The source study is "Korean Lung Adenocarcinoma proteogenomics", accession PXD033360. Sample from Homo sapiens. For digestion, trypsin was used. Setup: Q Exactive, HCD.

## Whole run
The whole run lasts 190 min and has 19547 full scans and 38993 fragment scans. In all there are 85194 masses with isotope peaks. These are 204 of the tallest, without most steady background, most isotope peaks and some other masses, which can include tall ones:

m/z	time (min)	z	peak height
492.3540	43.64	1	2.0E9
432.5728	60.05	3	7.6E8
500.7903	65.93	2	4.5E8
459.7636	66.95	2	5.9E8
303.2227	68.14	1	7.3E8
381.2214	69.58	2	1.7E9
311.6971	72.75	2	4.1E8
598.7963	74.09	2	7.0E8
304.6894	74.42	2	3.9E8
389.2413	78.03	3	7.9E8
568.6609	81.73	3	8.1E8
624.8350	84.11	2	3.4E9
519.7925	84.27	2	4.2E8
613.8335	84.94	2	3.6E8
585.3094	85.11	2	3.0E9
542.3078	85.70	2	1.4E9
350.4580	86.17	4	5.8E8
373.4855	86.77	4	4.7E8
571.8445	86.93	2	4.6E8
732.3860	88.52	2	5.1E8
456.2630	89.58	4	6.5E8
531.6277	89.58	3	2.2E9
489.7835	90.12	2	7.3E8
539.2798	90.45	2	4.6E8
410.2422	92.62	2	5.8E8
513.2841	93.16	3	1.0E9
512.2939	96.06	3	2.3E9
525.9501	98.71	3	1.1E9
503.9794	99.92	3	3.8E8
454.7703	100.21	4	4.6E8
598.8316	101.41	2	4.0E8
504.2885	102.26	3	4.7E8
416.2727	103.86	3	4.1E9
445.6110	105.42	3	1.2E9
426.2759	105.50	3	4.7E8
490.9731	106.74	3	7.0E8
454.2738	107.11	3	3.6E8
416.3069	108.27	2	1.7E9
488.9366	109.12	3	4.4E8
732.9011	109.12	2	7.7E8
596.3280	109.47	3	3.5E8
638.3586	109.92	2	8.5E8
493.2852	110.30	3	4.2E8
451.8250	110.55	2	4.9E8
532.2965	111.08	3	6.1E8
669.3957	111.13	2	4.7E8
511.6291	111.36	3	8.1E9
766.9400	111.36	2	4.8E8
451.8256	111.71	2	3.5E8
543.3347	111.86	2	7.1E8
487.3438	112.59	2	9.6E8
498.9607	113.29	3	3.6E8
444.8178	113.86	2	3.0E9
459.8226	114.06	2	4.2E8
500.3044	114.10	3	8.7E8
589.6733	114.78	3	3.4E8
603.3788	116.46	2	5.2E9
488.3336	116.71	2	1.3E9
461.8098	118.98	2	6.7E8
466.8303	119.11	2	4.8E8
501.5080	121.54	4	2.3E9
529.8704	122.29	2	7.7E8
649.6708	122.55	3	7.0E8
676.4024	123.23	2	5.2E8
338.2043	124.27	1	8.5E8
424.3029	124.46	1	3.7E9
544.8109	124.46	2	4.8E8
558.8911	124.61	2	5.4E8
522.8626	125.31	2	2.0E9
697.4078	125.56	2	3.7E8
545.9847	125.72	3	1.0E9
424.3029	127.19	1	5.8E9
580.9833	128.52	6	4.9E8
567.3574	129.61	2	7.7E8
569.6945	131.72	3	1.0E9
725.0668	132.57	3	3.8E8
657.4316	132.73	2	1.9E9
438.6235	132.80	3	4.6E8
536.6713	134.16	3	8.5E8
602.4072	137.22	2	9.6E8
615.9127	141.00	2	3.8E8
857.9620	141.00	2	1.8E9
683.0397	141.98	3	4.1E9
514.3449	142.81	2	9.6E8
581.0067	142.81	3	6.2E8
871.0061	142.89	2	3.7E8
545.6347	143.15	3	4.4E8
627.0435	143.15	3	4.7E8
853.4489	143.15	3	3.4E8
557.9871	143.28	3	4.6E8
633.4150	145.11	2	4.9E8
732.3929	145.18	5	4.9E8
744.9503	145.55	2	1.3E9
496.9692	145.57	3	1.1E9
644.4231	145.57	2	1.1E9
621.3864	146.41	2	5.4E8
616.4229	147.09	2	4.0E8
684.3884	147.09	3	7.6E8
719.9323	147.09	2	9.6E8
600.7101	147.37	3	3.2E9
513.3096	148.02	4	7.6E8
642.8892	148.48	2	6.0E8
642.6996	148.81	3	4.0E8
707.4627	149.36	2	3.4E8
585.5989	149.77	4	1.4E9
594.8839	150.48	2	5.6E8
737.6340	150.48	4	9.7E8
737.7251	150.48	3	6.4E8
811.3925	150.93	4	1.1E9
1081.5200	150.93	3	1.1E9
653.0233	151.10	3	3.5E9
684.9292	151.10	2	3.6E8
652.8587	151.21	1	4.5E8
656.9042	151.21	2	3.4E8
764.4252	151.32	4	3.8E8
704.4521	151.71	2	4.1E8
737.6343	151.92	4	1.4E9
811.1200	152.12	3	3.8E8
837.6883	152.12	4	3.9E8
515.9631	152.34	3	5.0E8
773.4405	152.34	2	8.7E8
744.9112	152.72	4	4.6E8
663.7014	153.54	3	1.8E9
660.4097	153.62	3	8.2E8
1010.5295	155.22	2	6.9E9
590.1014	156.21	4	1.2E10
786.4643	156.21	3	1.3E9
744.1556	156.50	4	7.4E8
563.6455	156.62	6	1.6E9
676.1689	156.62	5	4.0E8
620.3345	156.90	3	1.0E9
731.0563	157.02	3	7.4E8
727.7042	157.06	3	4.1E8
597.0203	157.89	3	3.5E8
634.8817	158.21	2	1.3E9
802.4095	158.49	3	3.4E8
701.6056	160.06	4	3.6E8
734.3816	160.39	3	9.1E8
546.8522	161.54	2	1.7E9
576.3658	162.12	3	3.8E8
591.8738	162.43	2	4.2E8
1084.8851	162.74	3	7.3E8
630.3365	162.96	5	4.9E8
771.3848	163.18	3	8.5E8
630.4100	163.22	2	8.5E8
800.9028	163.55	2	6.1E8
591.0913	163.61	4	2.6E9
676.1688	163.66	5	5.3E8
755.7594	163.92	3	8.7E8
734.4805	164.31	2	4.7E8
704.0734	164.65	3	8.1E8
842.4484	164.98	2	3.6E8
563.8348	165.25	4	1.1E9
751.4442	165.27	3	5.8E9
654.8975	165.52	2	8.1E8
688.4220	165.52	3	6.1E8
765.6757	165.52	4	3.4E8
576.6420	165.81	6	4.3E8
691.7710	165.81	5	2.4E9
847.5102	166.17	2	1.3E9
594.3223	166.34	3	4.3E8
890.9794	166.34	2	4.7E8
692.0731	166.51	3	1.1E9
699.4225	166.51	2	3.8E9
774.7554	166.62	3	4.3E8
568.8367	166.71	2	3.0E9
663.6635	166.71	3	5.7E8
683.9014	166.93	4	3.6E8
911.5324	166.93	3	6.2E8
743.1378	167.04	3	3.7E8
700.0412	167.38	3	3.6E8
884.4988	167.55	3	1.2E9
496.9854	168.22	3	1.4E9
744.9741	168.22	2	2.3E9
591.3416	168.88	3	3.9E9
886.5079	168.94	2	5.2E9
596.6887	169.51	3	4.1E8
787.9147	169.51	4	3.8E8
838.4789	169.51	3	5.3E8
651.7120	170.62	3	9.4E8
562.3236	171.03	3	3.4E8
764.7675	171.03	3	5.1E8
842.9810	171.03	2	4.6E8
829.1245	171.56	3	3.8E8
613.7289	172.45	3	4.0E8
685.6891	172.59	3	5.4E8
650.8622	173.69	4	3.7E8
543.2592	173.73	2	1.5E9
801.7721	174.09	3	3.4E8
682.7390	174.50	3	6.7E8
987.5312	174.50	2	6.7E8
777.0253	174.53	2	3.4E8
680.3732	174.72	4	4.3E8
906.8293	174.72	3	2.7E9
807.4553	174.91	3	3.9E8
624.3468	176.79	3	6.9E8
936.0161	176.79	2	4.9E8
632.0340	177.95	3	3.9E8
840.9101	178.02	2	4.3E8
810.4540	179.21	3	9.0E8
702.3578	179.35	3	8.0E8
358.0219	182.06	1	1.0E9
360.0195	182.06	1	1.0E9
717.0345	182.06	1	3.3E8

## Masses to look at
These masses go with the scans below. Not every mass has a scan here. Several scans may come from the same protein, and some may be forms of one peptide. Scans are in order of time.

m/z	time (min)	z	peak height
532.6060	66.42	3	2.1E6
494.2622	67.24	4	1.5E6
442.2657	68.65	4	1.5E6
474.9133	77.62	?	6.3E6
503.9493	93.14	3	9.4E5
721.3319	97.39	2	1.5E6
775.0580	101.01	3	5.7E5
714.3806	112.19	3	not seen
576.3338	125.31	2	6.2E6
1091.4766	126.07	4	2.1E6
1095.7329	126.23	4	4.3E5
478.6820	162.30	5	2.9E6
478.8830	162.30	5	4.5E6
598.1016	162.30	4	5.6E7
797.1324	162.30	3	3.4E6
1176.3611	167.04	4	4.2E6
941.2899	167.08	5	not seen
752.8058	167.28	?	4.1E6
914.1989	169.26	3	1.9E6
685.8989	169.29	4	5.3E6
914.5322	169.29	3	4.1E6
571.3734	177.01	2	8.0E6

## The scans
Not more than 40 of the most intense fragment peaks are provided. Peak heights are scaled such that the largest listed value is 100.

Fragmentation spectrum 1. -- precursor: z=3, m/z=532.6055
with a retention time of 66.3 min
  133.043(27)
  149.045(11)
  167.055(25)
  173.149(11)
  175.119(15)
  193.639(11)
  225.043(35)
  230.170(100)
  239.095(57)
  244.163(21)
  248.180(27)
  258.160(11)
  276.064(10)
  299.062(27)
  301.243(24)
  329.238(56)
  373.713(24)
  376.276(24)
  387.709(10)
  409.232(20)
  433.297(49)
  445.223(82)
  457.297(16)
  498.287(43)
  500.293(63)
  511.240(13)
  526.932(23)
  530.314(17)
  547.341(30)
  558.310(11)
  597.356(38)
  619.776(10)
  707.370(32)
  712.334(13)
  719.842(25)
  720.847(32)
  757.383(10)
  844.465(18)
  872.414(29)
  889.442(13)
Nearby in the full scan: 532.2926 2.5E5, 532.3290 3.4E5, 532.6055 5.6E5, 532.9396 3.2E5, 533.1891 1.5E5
Likeliest peptide: [TMT6plex]-REVC[Carbamidomethyl]DC[Carbamidomethyl]NGK[TMT6plex] - 0.99
Protein: Laminin subunit gamma-2 (LAMC2, Q13753)
Interpreted peaks:
ion	m/z
y1+	376.276
y2+	433.297
y3+	547.341
y4+	707.370
b1++	193.639
b2++	258.160
b4++	387.709
b5+	889.442
b5++	445.223
y3-NH3+	530.314
b2-NH3+	498.287
b3-NH3+	597.356
b4-NH3+	757.383
b5-NH3+	872.414
p-NH3+++	526.932
imm. C(cam)	133.043
whole tag	230.170

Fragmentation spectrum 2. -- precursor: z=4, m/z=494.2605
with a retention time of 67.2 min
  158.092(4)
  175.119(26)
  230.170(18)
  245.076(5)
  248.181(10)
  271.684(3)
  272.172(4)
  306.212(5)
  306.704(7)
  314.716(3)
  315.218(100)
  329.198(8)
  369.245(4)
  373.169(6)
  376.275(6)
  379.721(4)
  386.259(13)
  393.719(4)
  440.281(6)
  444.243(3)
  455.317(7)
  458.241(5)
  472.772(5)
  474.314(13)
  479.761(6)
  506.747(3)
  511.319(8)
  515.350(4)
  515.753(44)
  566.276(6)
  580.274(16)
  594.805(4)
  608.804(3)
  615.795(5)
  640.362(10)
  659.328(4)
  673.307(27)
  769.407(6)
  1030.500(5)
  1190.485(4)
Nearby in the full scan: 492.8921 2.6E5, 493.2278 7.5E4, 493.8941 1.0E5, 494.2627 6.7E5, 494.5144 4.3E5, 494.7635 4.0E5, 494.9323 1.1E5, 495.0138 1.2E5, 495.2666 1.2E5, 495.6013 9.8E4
Likeliest peptide: [TMT6plex]-RAAEEEDEADPK[TMT6plex]R - 0.99
Protein: Parathymosin (PTMS, P20962)
Interpreted peaks:
ion	m/z
y1+	175.119
y3++	315.218
y6++	472.772
y8++	594.805
y9++	659.328
b4++	329.198
b5++	393.719
b6++	458.241
b7+	1030.500
b7++	515.753
b8++	580.274
b9++	615.795
b10++	673.307
y1-NH3+	158.092
y2-NH3+	515.350
y3-NH3++	306.704
b2-NH3+	440.281
b3-NH3+	511.319
b4-NH3+	640.362
b5-NH3+	769.407
b7-H2O++	506.747
int. ED	245.076
int. PK[TMT6plex]	455.317
whole tag	230.170

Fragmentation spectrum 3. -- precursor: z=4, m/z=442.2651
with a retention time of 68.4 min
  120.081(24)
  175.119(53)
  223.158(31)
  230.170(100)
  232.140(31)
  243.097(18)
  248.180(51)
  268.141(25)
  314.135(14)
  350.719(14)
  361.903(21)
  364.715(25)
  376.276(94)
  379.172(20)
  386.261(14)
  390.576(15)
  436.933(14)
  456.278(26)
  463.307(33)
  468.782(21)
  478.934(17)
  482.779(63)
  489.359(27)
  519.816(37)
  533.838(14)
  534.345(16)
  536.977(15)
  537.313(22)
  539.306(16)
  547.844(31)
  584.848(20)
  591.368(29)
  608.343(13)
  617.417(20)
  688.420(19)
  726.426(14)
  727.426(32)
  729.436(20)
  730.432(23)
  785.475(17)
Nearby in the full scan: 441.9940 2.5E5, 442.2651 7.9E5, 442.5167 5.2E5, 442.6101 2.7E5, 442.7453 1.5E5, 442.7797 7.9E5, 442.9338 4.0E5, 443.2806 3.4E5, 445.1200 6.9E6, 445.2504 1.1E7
Likeliest peptide: [TMT6plex]-RSPGTPRPPGASK[TMT6plex] - 0.99
Protein: Coiled-coil domain-containing protein 9 (CCDC9, Q9Y3X0)
Interpreted peaks:
ion	m/z
y1+	376.276
y2+	463.307
y3+	534.345
y4+	591.368
y5+	688.420
y6+	785.475
y8++	519.816
b5++	364.715
b2-NH3+	456.278
b7-NH3++	482.779
b10-NH3++	608.343
whole tag	230.170

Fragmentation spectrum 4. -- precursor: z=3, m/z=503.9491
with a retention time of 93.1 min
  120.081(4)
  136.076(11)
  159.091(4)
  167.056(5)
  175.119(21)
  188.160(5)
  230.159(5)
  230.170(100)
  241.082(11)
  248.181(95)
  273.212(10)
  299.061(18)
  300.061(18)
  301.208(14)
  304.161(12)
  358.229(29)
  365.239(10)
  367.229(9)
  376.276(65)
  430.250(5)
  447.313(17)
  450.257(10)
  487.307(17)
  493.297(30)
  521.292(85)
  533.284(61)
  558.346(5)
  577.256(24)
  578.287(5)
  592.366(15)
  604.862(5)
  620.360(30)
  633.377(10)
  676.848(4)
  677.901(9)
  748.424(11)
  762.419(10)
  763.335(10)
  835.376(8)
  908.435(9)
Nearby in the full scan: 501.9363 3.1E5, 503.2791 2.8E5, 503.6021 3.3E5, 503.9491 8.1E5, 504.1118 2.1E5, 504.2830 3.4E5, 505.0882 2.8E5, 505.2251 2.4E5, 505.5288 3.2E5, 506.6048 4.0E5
Likeliest peptide: [TMT6plex]-AGYVQEEQK[TMT6plex] - 0.99
Protein: Caprin-2 (CAPRIN2, Q6IMN6)
Interpreted peaks:
ion	m/z
y1+	376.276
y3+	633.377
y4+	762.419
b1+	301.208
b2+	358.229
b3+	521.292
b4+	620.360
b5+	748.424
y2-NH3+	487.307
a1+	273.212
a3+	493.297
a4+	592.366
imm. Y	136.076
whole tag	230.170

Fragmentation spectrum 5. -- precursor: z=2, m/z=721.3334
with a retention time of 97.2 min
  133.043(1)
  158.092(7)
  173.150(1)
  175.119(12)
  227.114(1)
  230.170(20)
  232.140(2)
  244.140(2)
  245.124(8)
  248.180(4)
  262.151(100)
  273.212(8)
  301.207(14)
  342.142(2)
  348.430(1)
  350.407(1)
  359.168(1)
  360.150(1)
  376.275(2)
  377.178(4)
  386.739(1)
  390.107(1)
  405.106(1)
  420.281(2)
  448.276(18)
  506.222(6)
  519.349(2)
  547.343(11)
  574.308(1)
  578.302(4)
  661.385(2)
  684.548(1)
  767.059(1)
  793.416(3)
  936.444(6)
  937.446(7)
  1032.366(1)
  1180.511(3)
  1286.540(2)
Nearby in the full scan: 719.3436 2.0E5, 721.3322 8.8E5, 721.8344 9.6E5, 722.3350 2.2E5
Likeliest peptide: [TMT6plex]-AFVNC[Carbamidomethyl]DEN[Deamidated]SR - 0.99
Protein: Polymeric immunoglobulin receptor (PIGR, P01833)
Interpreted peaks:
ion	m/z
y1+	175.119
y2+	262.151
y3+	377.178
y4+	506.222
b1+	301.207
b2+	448.276
b3+	547.343
b4+	661.385
b6+	936.444
b8+	1180.511
y1-NH3+	158.092
y2-H2O+	244.140
y2-NH3+	245.124
y3-H2O+	359.168
y3-NH3+	360.150
a1+	273.212
a2+	420.281
a3+	519.349
int. NC[Carbamidomethyl]D	390.107
int. C[Carbamidomethyl]DE	405.106
imm. C(cam)	133.043
whole tag	230.170
b6+ iso1	937.446

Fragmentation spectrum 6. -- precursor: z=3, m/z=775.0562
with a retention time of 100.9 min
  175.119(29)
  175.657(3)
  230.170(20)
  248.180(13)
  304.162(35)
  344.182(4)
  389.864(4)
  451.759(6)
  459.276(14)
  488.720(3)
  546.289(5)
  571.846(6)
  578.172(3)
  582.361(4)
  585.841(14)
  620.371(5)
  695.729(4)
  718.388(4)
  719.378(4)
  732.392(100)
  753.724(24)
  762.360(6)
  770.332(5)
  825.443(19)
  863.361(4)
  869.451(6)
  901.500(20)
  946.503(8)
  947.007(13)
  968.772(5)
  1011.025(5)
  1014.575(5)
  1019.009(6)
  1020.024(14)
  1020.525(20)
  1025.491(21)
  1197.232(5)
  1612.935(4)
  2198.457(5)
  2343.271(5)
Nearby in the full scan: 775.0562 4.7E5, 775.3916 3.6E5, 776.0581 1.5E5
Likeliest peptide: [TMT6plex]-TQINSQLRPM[Oxidation]M[Oxidation]SELEER - 0.99
Protein: Laminin subunit gamma-2 (LAMC2, Q13753)
Interpreted peaks:
ion	m/z
y1+	175.119
y2+	304.162
y4+	546.289
y6+	762.360
b2+	459.276
b6+	901.500
b7+	1014.575
b8++	585.841
p-CH4SO+++	753.724
whole tag	230.170

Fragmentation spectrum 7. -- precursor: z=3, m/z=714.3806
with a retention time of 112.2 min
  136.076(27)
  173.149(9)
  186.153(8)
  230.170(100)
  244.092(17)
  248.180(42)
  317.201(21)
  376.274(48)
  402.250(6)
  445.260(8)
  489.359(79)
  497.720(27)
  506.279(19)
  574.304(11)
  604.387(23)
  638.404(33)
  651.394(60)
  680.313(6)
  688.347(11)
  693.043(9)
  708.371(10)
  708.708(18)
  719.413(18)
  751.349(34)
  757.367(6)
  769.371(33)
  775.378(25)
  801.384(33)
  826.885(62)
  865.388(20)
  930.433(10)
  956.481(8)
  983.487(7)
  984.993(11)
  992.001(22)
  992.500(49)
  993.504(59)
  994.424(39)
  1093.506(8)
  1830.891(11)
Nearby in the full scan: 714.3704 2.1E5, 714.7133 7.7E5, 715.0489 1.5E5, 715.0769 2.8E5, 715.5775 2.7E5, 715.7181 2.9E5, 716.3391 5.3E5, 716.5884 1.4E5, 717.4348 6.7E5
Likeliest peptide: [TMT6plex]-SQENSYQSRLDDLK[TMT6plex] - 0.99
Protein: Laminin subunit gamma-2 (LAMC2, Q13753)
Interpreted peaks:
ion	m/z
y1+	376.274
y2+	489.359
y3+	604.387
y4+	719.413
b1+	317.201
b2+	445.260
b3+	574.304
b4+	688.347
b5+	775.378
b11++	769.371
b12++	826.885
b5-H2O+	757.367
p-H2O+++	708.371
p-NH3+++	708.708
imm. Y	136.076
whole tag	230.170

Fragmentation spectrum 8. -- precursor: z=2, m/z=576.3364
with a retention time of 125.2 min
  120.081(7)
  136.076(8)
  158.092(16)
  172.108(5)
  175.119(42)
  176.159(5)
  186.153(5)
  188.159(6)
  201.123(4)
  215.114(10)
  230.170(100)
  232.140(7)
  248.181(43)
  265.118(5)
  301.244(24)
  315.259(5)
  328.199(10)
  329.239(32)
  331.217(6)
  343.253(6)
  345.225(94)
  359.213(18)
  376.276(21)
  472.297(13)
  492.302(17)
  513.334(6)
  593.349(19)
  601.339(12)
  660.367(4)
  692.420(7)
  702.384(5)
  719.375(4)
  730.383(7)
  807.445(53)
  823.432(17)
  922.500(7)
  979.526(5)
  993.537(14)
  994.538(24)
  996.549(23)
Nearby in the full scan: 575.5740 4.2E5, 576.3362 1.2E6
Likeliest peptide: [TMT6plex]-VYTVDLGR - 0.99
Protein: Polymeric immunoglobulin receptor (PIGR, P01833)
Interpreted peaks:
ion	m/z
y1+	175.119
y2+	232.140
y3+	345.225
y6+	660.367
y7+	823.432
b1+	329.239
b2+	492.302
b3+	593.349
b4+	692.420
b5+	807.445
y1-NH3+	158.092
y2-NH3+	215.114
y3-NH3+	328.199
a1+	301.244
int. TV	201.123
int. YT	265.118
imm. Y	136.076
whole tag	230.170

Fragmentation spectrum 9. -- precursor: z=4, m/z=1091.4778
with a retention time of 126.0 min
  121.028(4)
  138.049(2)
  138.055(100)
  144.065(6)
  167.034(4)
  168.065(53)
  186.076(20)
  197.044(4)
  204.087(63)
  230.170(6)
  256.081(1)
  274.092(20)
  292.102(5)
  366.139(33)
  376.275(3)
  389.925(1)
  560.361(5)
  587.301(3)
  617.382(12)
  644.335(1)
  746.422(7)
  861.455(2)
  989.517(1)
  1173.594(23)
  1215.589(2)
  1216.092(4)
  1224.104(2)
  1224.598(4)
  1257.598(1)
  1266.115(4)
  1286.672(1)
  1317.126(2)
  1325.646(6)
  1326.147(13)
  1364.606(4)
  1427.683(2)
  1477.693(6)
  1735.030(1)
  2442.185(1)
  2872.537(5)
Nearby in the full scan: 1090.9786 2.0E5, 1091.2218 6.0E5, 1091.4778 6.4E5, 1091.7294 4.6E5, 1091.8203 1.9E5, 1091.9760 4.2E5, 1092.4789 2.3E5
Likeliest peptide: [TMT6plex]-WN[Glycan:HexNAc4Hex5NeuAc1]NTGC[Carbamidomethyl]QALPSQDEGPSK[TMT6plex] selected as M+2 - 0.90
Protein: Polymeric immunoglobulin receptor (PIGR, P01833)
Interpreted peaks:
ion	m/z
y1+	376.275
y3+	560.361
y4+	617.382
y5+	746.422
y6+	861.455
y7+	989.517
y9+	1173.594
y9++	587.301
y10+	1286.672
b3+	644.335
b9-NH3+	1257.598
HexNAc fragment oxonium	138.055
HexNAc fragment oxonium	144.065
HexNAc-2H2O oxonium	168.065
HexNAc-H2O oxonium	186.076
HexNAc oxonium	204.087
NeuAc-H2O oxonium	274.092
NeuAc oxonium	292.102
HexHexNAc oxonium	366.139
Y0++	1224.104
Y1++	1325.646
whole tag	230.170
Y0++ iso1	1224.598
Y1++ iso1	1326.147

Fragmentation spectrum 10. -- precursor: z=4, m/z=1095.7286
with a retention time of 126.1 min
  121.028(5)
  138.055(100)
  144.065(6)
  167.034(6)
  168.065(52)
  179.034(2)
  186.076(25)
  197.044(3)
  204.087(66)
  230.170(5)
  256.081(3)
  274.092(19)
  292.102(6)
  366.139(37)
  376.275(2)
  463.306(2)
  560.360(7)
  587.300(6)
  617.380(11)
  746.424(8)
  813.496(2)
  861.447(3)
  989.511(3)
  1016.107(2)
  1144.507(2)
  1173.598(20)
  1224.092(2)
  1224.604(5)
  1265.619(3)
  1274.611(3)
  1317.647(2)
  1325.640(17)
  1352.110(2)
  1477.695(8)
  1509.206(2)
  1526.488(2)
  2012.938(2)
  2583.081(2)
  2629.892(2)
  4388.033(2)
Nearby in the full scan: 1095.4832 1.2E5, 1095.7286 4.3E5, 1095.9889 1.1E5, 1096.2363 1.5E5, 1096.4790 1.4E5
Likeliest peptide: [TMT6plex]-WNNTGC[Carbamidomethyl]QALPSQDEGPSK[TMT6plex] plus an N-glycan near 1931 Da; its composition is open, taking the precursor as the M+2 isotope peak - 0.90
Protein: Polymeric immunoglobulin receptor (PIGR, P01833)
Interpreted peaks:
ion	m/z
y1+	376.275
y2+	463.306
y3+	560.360
y4+	617.380
y5+	746.424
y6+	861.447
y7+	989.511
y9+	1173.598
y9++	587.300
b9+	1274.611
b8-NH3+	1144.507
HexNAc fragment oxonium	138.055
HexNAc fragment oxonium	144.065
HexNAc-2H2O oxonium	168.065
HexNAc-H2O oxonium	186.076
HexNAc oxonium	204.087
HexHexNAc oxonium	366.139
Y0++	1224.092
Y1++	1325.640
whole tag	230.170
Y0++ iso1	1224.604

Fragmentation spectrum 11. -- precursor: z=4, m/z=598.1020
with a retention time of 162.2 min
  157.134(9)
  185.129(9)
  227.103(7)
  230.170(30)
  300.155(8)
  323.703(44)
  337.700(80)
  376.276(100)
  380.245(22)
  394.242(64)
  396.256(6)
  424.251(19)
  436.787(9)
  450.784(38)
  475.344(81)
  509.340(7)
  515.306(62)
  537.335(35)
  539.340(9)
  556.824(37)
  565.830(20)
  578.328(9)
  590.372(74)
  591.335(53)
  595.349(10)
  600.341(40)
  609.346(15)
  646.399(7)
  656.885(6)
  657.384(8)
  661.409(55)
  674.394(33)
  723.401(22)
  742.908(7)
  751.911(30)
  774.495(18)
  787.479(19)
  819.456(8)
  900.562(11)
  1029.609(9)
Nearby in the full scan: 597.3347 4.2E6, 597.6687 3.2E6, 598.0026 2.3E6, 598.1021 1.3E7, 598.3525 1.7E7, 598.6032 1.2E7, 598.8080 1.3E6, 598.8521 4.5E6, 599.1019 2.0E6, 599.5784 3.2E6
Likeliest peptide: [TMT6plex]-GHLHLLETSIDGILADVK[TMT6plex] - 0.99
Protein: Laminin subunit gamma-2 (LAMC2, Q13753)
Interpreted peaks:
ion	m/z
y1+	376.276
y2+	475.344
y3+	590.372
y4+	661.409
y5+	774.495
b2+	424.251
b3+	537.335
b4+	674.394
b4++	337.700
b5+	787.479
b5++	394.242
b6+	900.562
b6++	450.784
b7+	1029.609
b7++	515.306
b8++	565.830
b9++	609.346
b11++	723.401
b12++	751.911
b8-H2O++	556.824
b9-H2O++	600.341
b10-H2O++	656.885
b12-H2O++	742.908
a2+	396.256
a3+	509.340
a4+	646.399
int. LA-CO	157.134
int. LA	185.129
int. LAD	300.155
whole tag	230.170
b10-H2O++ iso1	657.384

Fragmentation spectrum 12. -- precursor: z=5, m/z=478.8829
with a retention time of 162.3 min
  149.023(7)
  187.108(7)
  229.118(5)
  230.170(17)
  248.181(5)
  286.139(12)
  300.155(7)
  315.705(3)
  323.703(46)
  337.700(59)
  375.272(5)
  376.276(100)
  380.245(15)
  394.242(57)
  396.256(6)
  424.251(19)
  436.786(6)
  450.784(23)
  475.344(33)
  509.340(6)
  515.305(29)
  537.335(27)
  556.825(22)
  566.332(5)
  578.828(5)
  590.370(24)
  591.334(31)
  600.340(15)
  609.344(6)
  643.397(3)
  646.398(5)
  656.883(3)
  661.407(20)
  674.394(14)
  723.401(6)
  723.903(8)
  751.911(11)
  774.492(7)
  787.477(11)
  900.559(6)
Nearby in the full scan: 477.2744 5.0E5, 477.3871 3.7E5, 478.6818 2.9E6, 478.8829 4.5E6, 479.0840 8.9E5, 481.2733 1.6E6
Likeliest peptide: [TMT6plex]-GHLHLLETSIDGILADVK[TMT6plex] selected as M+1 - 0.99
Protein: Laminin subunit gamma-2 (LAMC2, Q13753)
Interpreted peaks:
ion	m/z
y1+	376.276
y2+	475.344
y3+	590.370
y4+	661.407
y5+	774.492
b2+	424.251
b3+	537.335
b4+	674.394
b4++	337.700
b5+	787.477
b5++	394.242
b6+	900.559
b6++	450.784
b7++	515.305
b9++	609.344
b11++	723.401
b12++	751.911
y4-H2O+	643.397
b8-H2O++	556.825
b9-H2O++	600.340
b10-H2O++	656.883
a2+	396.256
a3+	509.340
a4+	646.398
int. ID	229.118
int. IDG	286.139
int. LAD	300.155
whole tag	230.170
b11++ iso1	723.903

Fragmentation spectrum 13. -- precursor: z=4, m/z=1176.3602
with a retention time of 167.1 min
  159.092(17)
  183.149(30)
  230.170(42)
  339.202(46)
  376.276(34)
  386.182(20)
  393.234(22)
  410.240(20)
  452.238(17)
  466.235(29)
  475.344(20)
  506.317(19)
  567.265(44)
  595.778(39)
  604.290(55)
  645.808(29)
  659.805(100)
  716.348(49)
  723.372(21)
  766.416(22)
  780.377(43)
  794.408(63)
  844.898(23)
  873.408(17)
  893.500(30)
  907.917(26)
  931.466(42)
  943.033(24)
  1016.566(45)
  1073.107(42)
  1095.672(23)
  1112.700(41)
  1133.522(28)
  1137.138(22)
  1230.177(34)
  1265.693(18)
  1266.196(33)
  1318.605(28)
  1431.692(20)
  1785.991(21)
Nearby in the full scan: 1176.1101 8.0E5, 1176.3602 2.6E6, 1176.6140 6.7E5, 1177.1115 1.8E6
Likeliest peptide: [TMT6plex]-YLC[Carbamidomethyl]GAHSDGQLQEGSPIQAWQLFVNEESTIPRSPTVVK[TMT6plex] selected as M+2 - 0.95
Protein: Polymeric immunoglobulin receptor (PIGR, P01833)
Interpreted peaks:
ion	m/z
y1+	376.276
y2+	475.344
y8+	1112.700
y14+	1785.991
y14++	893.500
y15++	943.033
y16++	1016.566
y17++	1073.107
y18++	1137.138
y19++	1230.177
y20++	1265.693
b1+	393.234
b2+	506.317
b4+	723.372
b5+	794.408
b6+	931.466
b6++	466.235
b8+	1133.522
b8++	567.265
b9++	595.778
b10+	1318.605
b10++	659.805
b11+	1431.692
b11++	716.348
b12++	780.377
b13++	844.898
b14++	873.408
y8-NH3+	1095.672
b15-H2O++	907.917
a5+	766.416
int. PIQ	339.202
int. QAW	386.182
int. PIQA	410.240
imm. W	159.092
whole tag	230.170
y20++ iso1	1266.196

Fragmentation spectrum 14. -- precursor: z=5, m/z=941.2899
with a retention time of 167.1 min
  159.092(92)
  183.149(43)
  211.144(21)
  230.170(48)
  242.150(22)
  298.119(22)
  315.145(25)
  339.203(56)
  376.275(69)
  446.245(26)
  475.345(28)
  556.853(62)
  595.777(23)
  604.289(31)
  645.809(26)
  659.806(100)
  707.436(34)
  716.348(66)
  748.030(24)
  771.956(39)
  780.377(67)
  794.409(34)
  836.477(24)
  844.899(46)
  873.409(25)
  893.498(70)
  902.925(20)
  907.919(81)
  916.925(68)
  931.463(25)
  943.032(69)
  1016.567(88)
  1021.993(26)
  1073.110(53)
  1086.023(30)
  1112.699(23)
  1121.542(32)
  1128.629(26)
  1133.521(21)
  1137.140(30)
Likeliest peptide: [TMT6plex]-YLC[Carbamidomethyl]GAHSDGQLQEGSPIQAWQLFVNEESTIPRSPTVVK[TMT6plex] selected as M+2 - 0.98
Protein: Polymeric immunoglobulin receptor (PIGR, P01833)
Interpreted peaks:
ion	m/z
y1+	376.275
y2+	475.345
y8+	1112.699
y8++	556.853
y11++	707.436
y12++	771.956
y13++	836.477
y14++	893.498
y15++	943.032
y16++	1016.567
y17++	1073.110
y18++	1137.140
b5+	794.409
b6+	931.463
b8+	1133.521
b9++	595.777
b10++	659.806
b11++	716.348
b12++	780.377
b13++	844.899
b14++	873.409
b15++	916.925
b17++	1021.993
b18++	1086.023
b19++	1121.542
y18-NH3++	1128.629
b15-H2O++	907.919
int. PI-CO	183.149
int. PI	211.144
int. QL	242.150
int. WQ	315.145
int. PIQ	339.203
imm. W	159.092
whole tag	230.170

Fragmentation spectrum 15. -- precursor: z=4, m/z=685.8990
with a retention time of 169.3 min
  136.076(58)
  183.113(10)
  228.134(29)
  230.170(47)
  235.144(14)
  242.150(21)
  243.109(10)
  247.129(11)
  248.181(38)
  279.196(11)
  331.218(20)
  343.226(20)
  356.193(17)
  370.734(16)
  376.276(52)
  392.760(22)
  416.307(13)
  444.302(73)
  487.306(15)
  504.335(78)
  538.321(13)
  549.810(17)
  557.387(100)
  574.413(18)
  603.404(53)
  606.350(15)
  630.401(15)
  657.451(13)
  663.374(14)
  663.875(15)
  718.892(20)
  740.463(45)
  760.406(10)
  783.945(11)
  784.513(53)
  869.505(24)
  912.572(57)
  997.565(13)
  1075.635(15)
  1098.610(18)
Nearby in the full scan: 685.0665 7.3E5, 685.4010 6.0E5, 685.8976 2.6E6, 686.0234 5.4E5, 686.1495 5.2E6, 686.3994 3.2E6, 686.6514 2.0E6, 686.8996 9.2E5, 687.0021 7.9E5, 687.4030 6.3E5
Likeliest peptide: [TMT6plex]-TILQVQYVLQNLTQEHVQK[TMT6plex] - 0.99
Protein: Caprin-2 (CAPRIN2, Q6IMN6)
Interpreted peaks:
ion	m/z
y1+	376.276
y2+	504.335
y3+	603.404
y4+	740.463
y4++	370.734
y5+	869.505
y6+	997.565
y7+	1098.610
y7++	549.810
y8++	606.350
y9++	663.374
y11++	783.945
b1+	331.218
b2+	444.302
b3+	557.387
b5+	784.513
b6+	912.572
b7+	1075.635
y2-NH3+	487.306
y10-NH3++	718.892
a2+	416.307
int. QV	228.134
int. LQ	242.150
int. QN	243.109
int. QVQ	356.193
imm. Y	136.076
whole tag	230.170
y9++ iso1	663.875

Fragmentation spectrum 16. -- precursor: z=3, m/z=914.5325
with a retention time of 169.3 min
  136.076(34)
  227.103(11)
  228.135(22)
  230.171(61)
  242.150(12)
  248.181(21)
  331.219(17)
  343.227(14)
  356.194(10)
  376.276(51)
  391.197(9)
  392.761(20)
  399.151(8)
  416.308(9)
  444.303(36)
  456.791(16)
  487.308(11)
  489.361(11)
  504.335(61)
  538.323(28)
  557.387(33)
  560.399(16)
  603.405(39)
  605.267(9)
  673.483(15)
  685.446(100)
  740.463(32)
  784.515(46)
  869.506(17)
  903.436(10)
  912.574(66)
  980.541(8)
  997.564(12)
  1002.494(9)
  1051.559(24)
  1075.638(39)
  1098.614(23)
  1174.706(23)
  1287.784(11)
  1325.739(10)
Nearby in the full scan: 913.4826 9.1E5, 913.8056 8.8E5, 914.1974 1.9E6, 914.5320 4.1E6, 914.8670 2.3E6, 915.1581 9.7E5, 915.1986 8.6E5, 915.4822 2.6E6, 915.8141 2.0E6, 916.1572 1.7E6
Likeliest peptide: [TMT6plex]-TILQVQYVLQNLTQEHVQK[TMT6plex] selected as M+1 - 0.99
Protein: Caprin-2 (CAPRIN2, Q6IMN6)
Interpreted peaks:
ion	m/z
y1+	376.276
y2+	504.335
y3+	603.405
y4+	740.463
y5+	869.506
y6+	997.564
y7+	1098.614
y9+	1325.739
b1+	331.219
b2+	444.303
b3+	557.387
b4+	685.446
b5+	784.515
b6+	912.574
b7+	1075.638
b8+	1174.706
b9+	1287.784
y2-NH3+	487.308
y6-NH3+	980.541
a2+	416.308
int. QV	228.135
int. LQ	242.150
int. QVQ	356.194
int. VQY	391.197
imm. Y	136.076
whole tag	230.171

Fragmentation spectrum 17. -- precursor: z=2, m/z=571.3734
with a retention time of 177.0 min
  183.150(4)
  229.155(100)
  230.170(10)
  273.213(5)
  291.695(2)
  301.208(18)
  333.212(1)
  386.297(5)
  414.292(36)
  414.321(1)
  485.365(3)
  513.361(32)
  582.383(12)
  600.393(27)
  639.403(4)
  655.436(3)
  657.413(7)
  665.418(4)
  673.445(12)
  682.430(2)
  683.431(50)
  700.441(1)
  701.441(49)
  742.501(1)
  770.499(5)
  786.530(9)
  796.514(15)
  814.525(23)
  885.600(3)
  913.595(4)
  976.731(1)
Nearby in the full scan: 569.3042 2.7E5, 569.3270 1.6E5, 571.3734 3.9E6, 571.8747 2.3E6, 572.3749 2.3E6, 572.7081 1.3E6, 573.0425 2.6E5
Likeliest peptide: [TMT6plex]-ALVSTLVPL - 0.99
Protein: Polymeric immunoglobulin receptor (PIGR, P01833)
Interpreted peaks:
ion	m/z
y2+	229.155
b1+	301.208
b2+	414.292
b3+	513.361
b4+	600.393
b5+	701.441
b6+	814.525
b7+	913.595
b4-H2O+	582.383
b5-H2O+	683.431
b6-H2O+	796.514
a1+	273.213
a2+	386.297
a3+	485.365
a5+	673.445
a6+	786.530
a7+	885.600
whole tag	230.170

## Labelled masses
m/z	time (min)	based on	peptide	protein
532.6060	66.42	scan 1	[TMT6plex]-REVC[Carbamidomethyl]DC[Carbamidomethyl]NGK[TMT6plex]	LAMC2
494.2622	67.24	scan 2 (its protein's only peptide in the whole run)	[TMT6plex]-RAAEEEDEADPK[TMT6plex]R	PTMS (rests on one peptide)
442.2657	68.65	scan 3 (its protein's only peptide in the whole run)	[TMT6plex]-RSPGTPRPPGASK[TMT6plex]	CCDC9 (rests on one peptide)
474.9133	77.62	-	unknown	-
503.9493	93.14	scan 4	[TMT6plex]-AGYVQEEQK[TMT6plex]	CAPRIN2
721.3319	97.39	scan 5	[TMT6plex]-AFVNC[Carbamidomethyl]DEN[Deamidated]SR	PIGR
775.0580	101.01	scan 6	[TMT6plex]-TQINSQLRPM[Oxidation]M[Oxidation]SELEER	LAMC2
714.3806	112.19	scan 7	[TMT6plex]-SQENSYQSRLDDLK[TMT6plex]	LAMC2
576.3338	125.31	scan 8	[TMT6plex]-VYTVDLGR	PIGR
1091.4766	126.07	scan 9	[TMT6plex]-WN[Glycan:HexNAc4Hex5NeuAc1]NTGC[Carbamidomethyl]QALPSQDEGPSK[TMT6plex] selected as M+2	PIGR
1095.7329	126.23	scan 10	[TMT6plex]-WNNTGC[Carbamidomethyl]QALPSQDEGPSK[TMT6plex] plus an N-glycan near 1931 Da; its composition is open, taking the precursor as the M+2 isotope peak	PIGR
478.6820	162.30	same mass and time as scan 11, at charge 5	[TMT6plex]-GHLHLLETSIDGILADVK[TMT6plex]	LAMC2
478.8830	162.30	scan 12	[TMT6plex]-GHLHLLETSIDGILADVK[TMT6plex] selected as M+1	LAMC2
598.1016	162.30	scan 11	[TMT6plex]-GHLHLLETSIDGILADVK[TMT6plex]	LAMC2
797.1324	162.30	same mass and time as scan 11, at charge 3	[TMT6plex]-GHLHLLETSIDGILADVK[TMT6plex]	LAMC2
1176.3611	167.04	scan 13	[TMT6plex]-YLC[Carbamidomethyl]GAHSDGQLQEGSPIQAWQLFVNEESTIPRSPTVVK[TMT6plex] selected as M+2	PIGR
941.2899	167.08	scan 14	[TMT6plex]-YLC[Carbamidomethyl]GAHSDGQLQEGSPIQAWQLFVNEESTIPRSPTVVK[TMT6plex] selected as M+2	PIGR
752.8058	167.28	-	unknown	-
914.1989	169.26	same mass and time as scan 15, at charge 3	[TMT6plex]-TILQVQYVLQNLTQEHVQK[TMT6plex]	CAPRIN2
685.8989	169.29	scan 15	[TMT6plex]-TILQVQYVLQNLTQEHVQK[TMT6plex]	CAPRIN2
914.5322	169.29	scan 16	[TMT6plex]-TILQVQYVLQNLTQEHVQK[TMT6plex] selected as M+1	CAPRIN2
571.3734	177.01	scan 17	[TMT6plex]-ALVSTLVPL	PIGR

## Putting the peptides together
- Scans 1, 6, 7, 11 and 12: 4 peptides of Laminin subunit gamma-2 (LAMC2, Q13753). These scans cover residues 25-33, 686-699, 1132-1148 and 1154-1171 of its 1193 residues.
- Scans 4, 15 and 16: 2 peptides of Caprin-2 (CAPRIN2, Q6IMN6). These scans cover residues 216-234 and 481-489 of its 1127 residues.
- Scans 5, 8, 9, 10, 13, 14 and 17: 5 peptides of Polymeric immunoglobulin receptor (PIGR, P01833). These scans cover residues 139-146, 323-360, 498-525 and 639-647 of its 764 residues.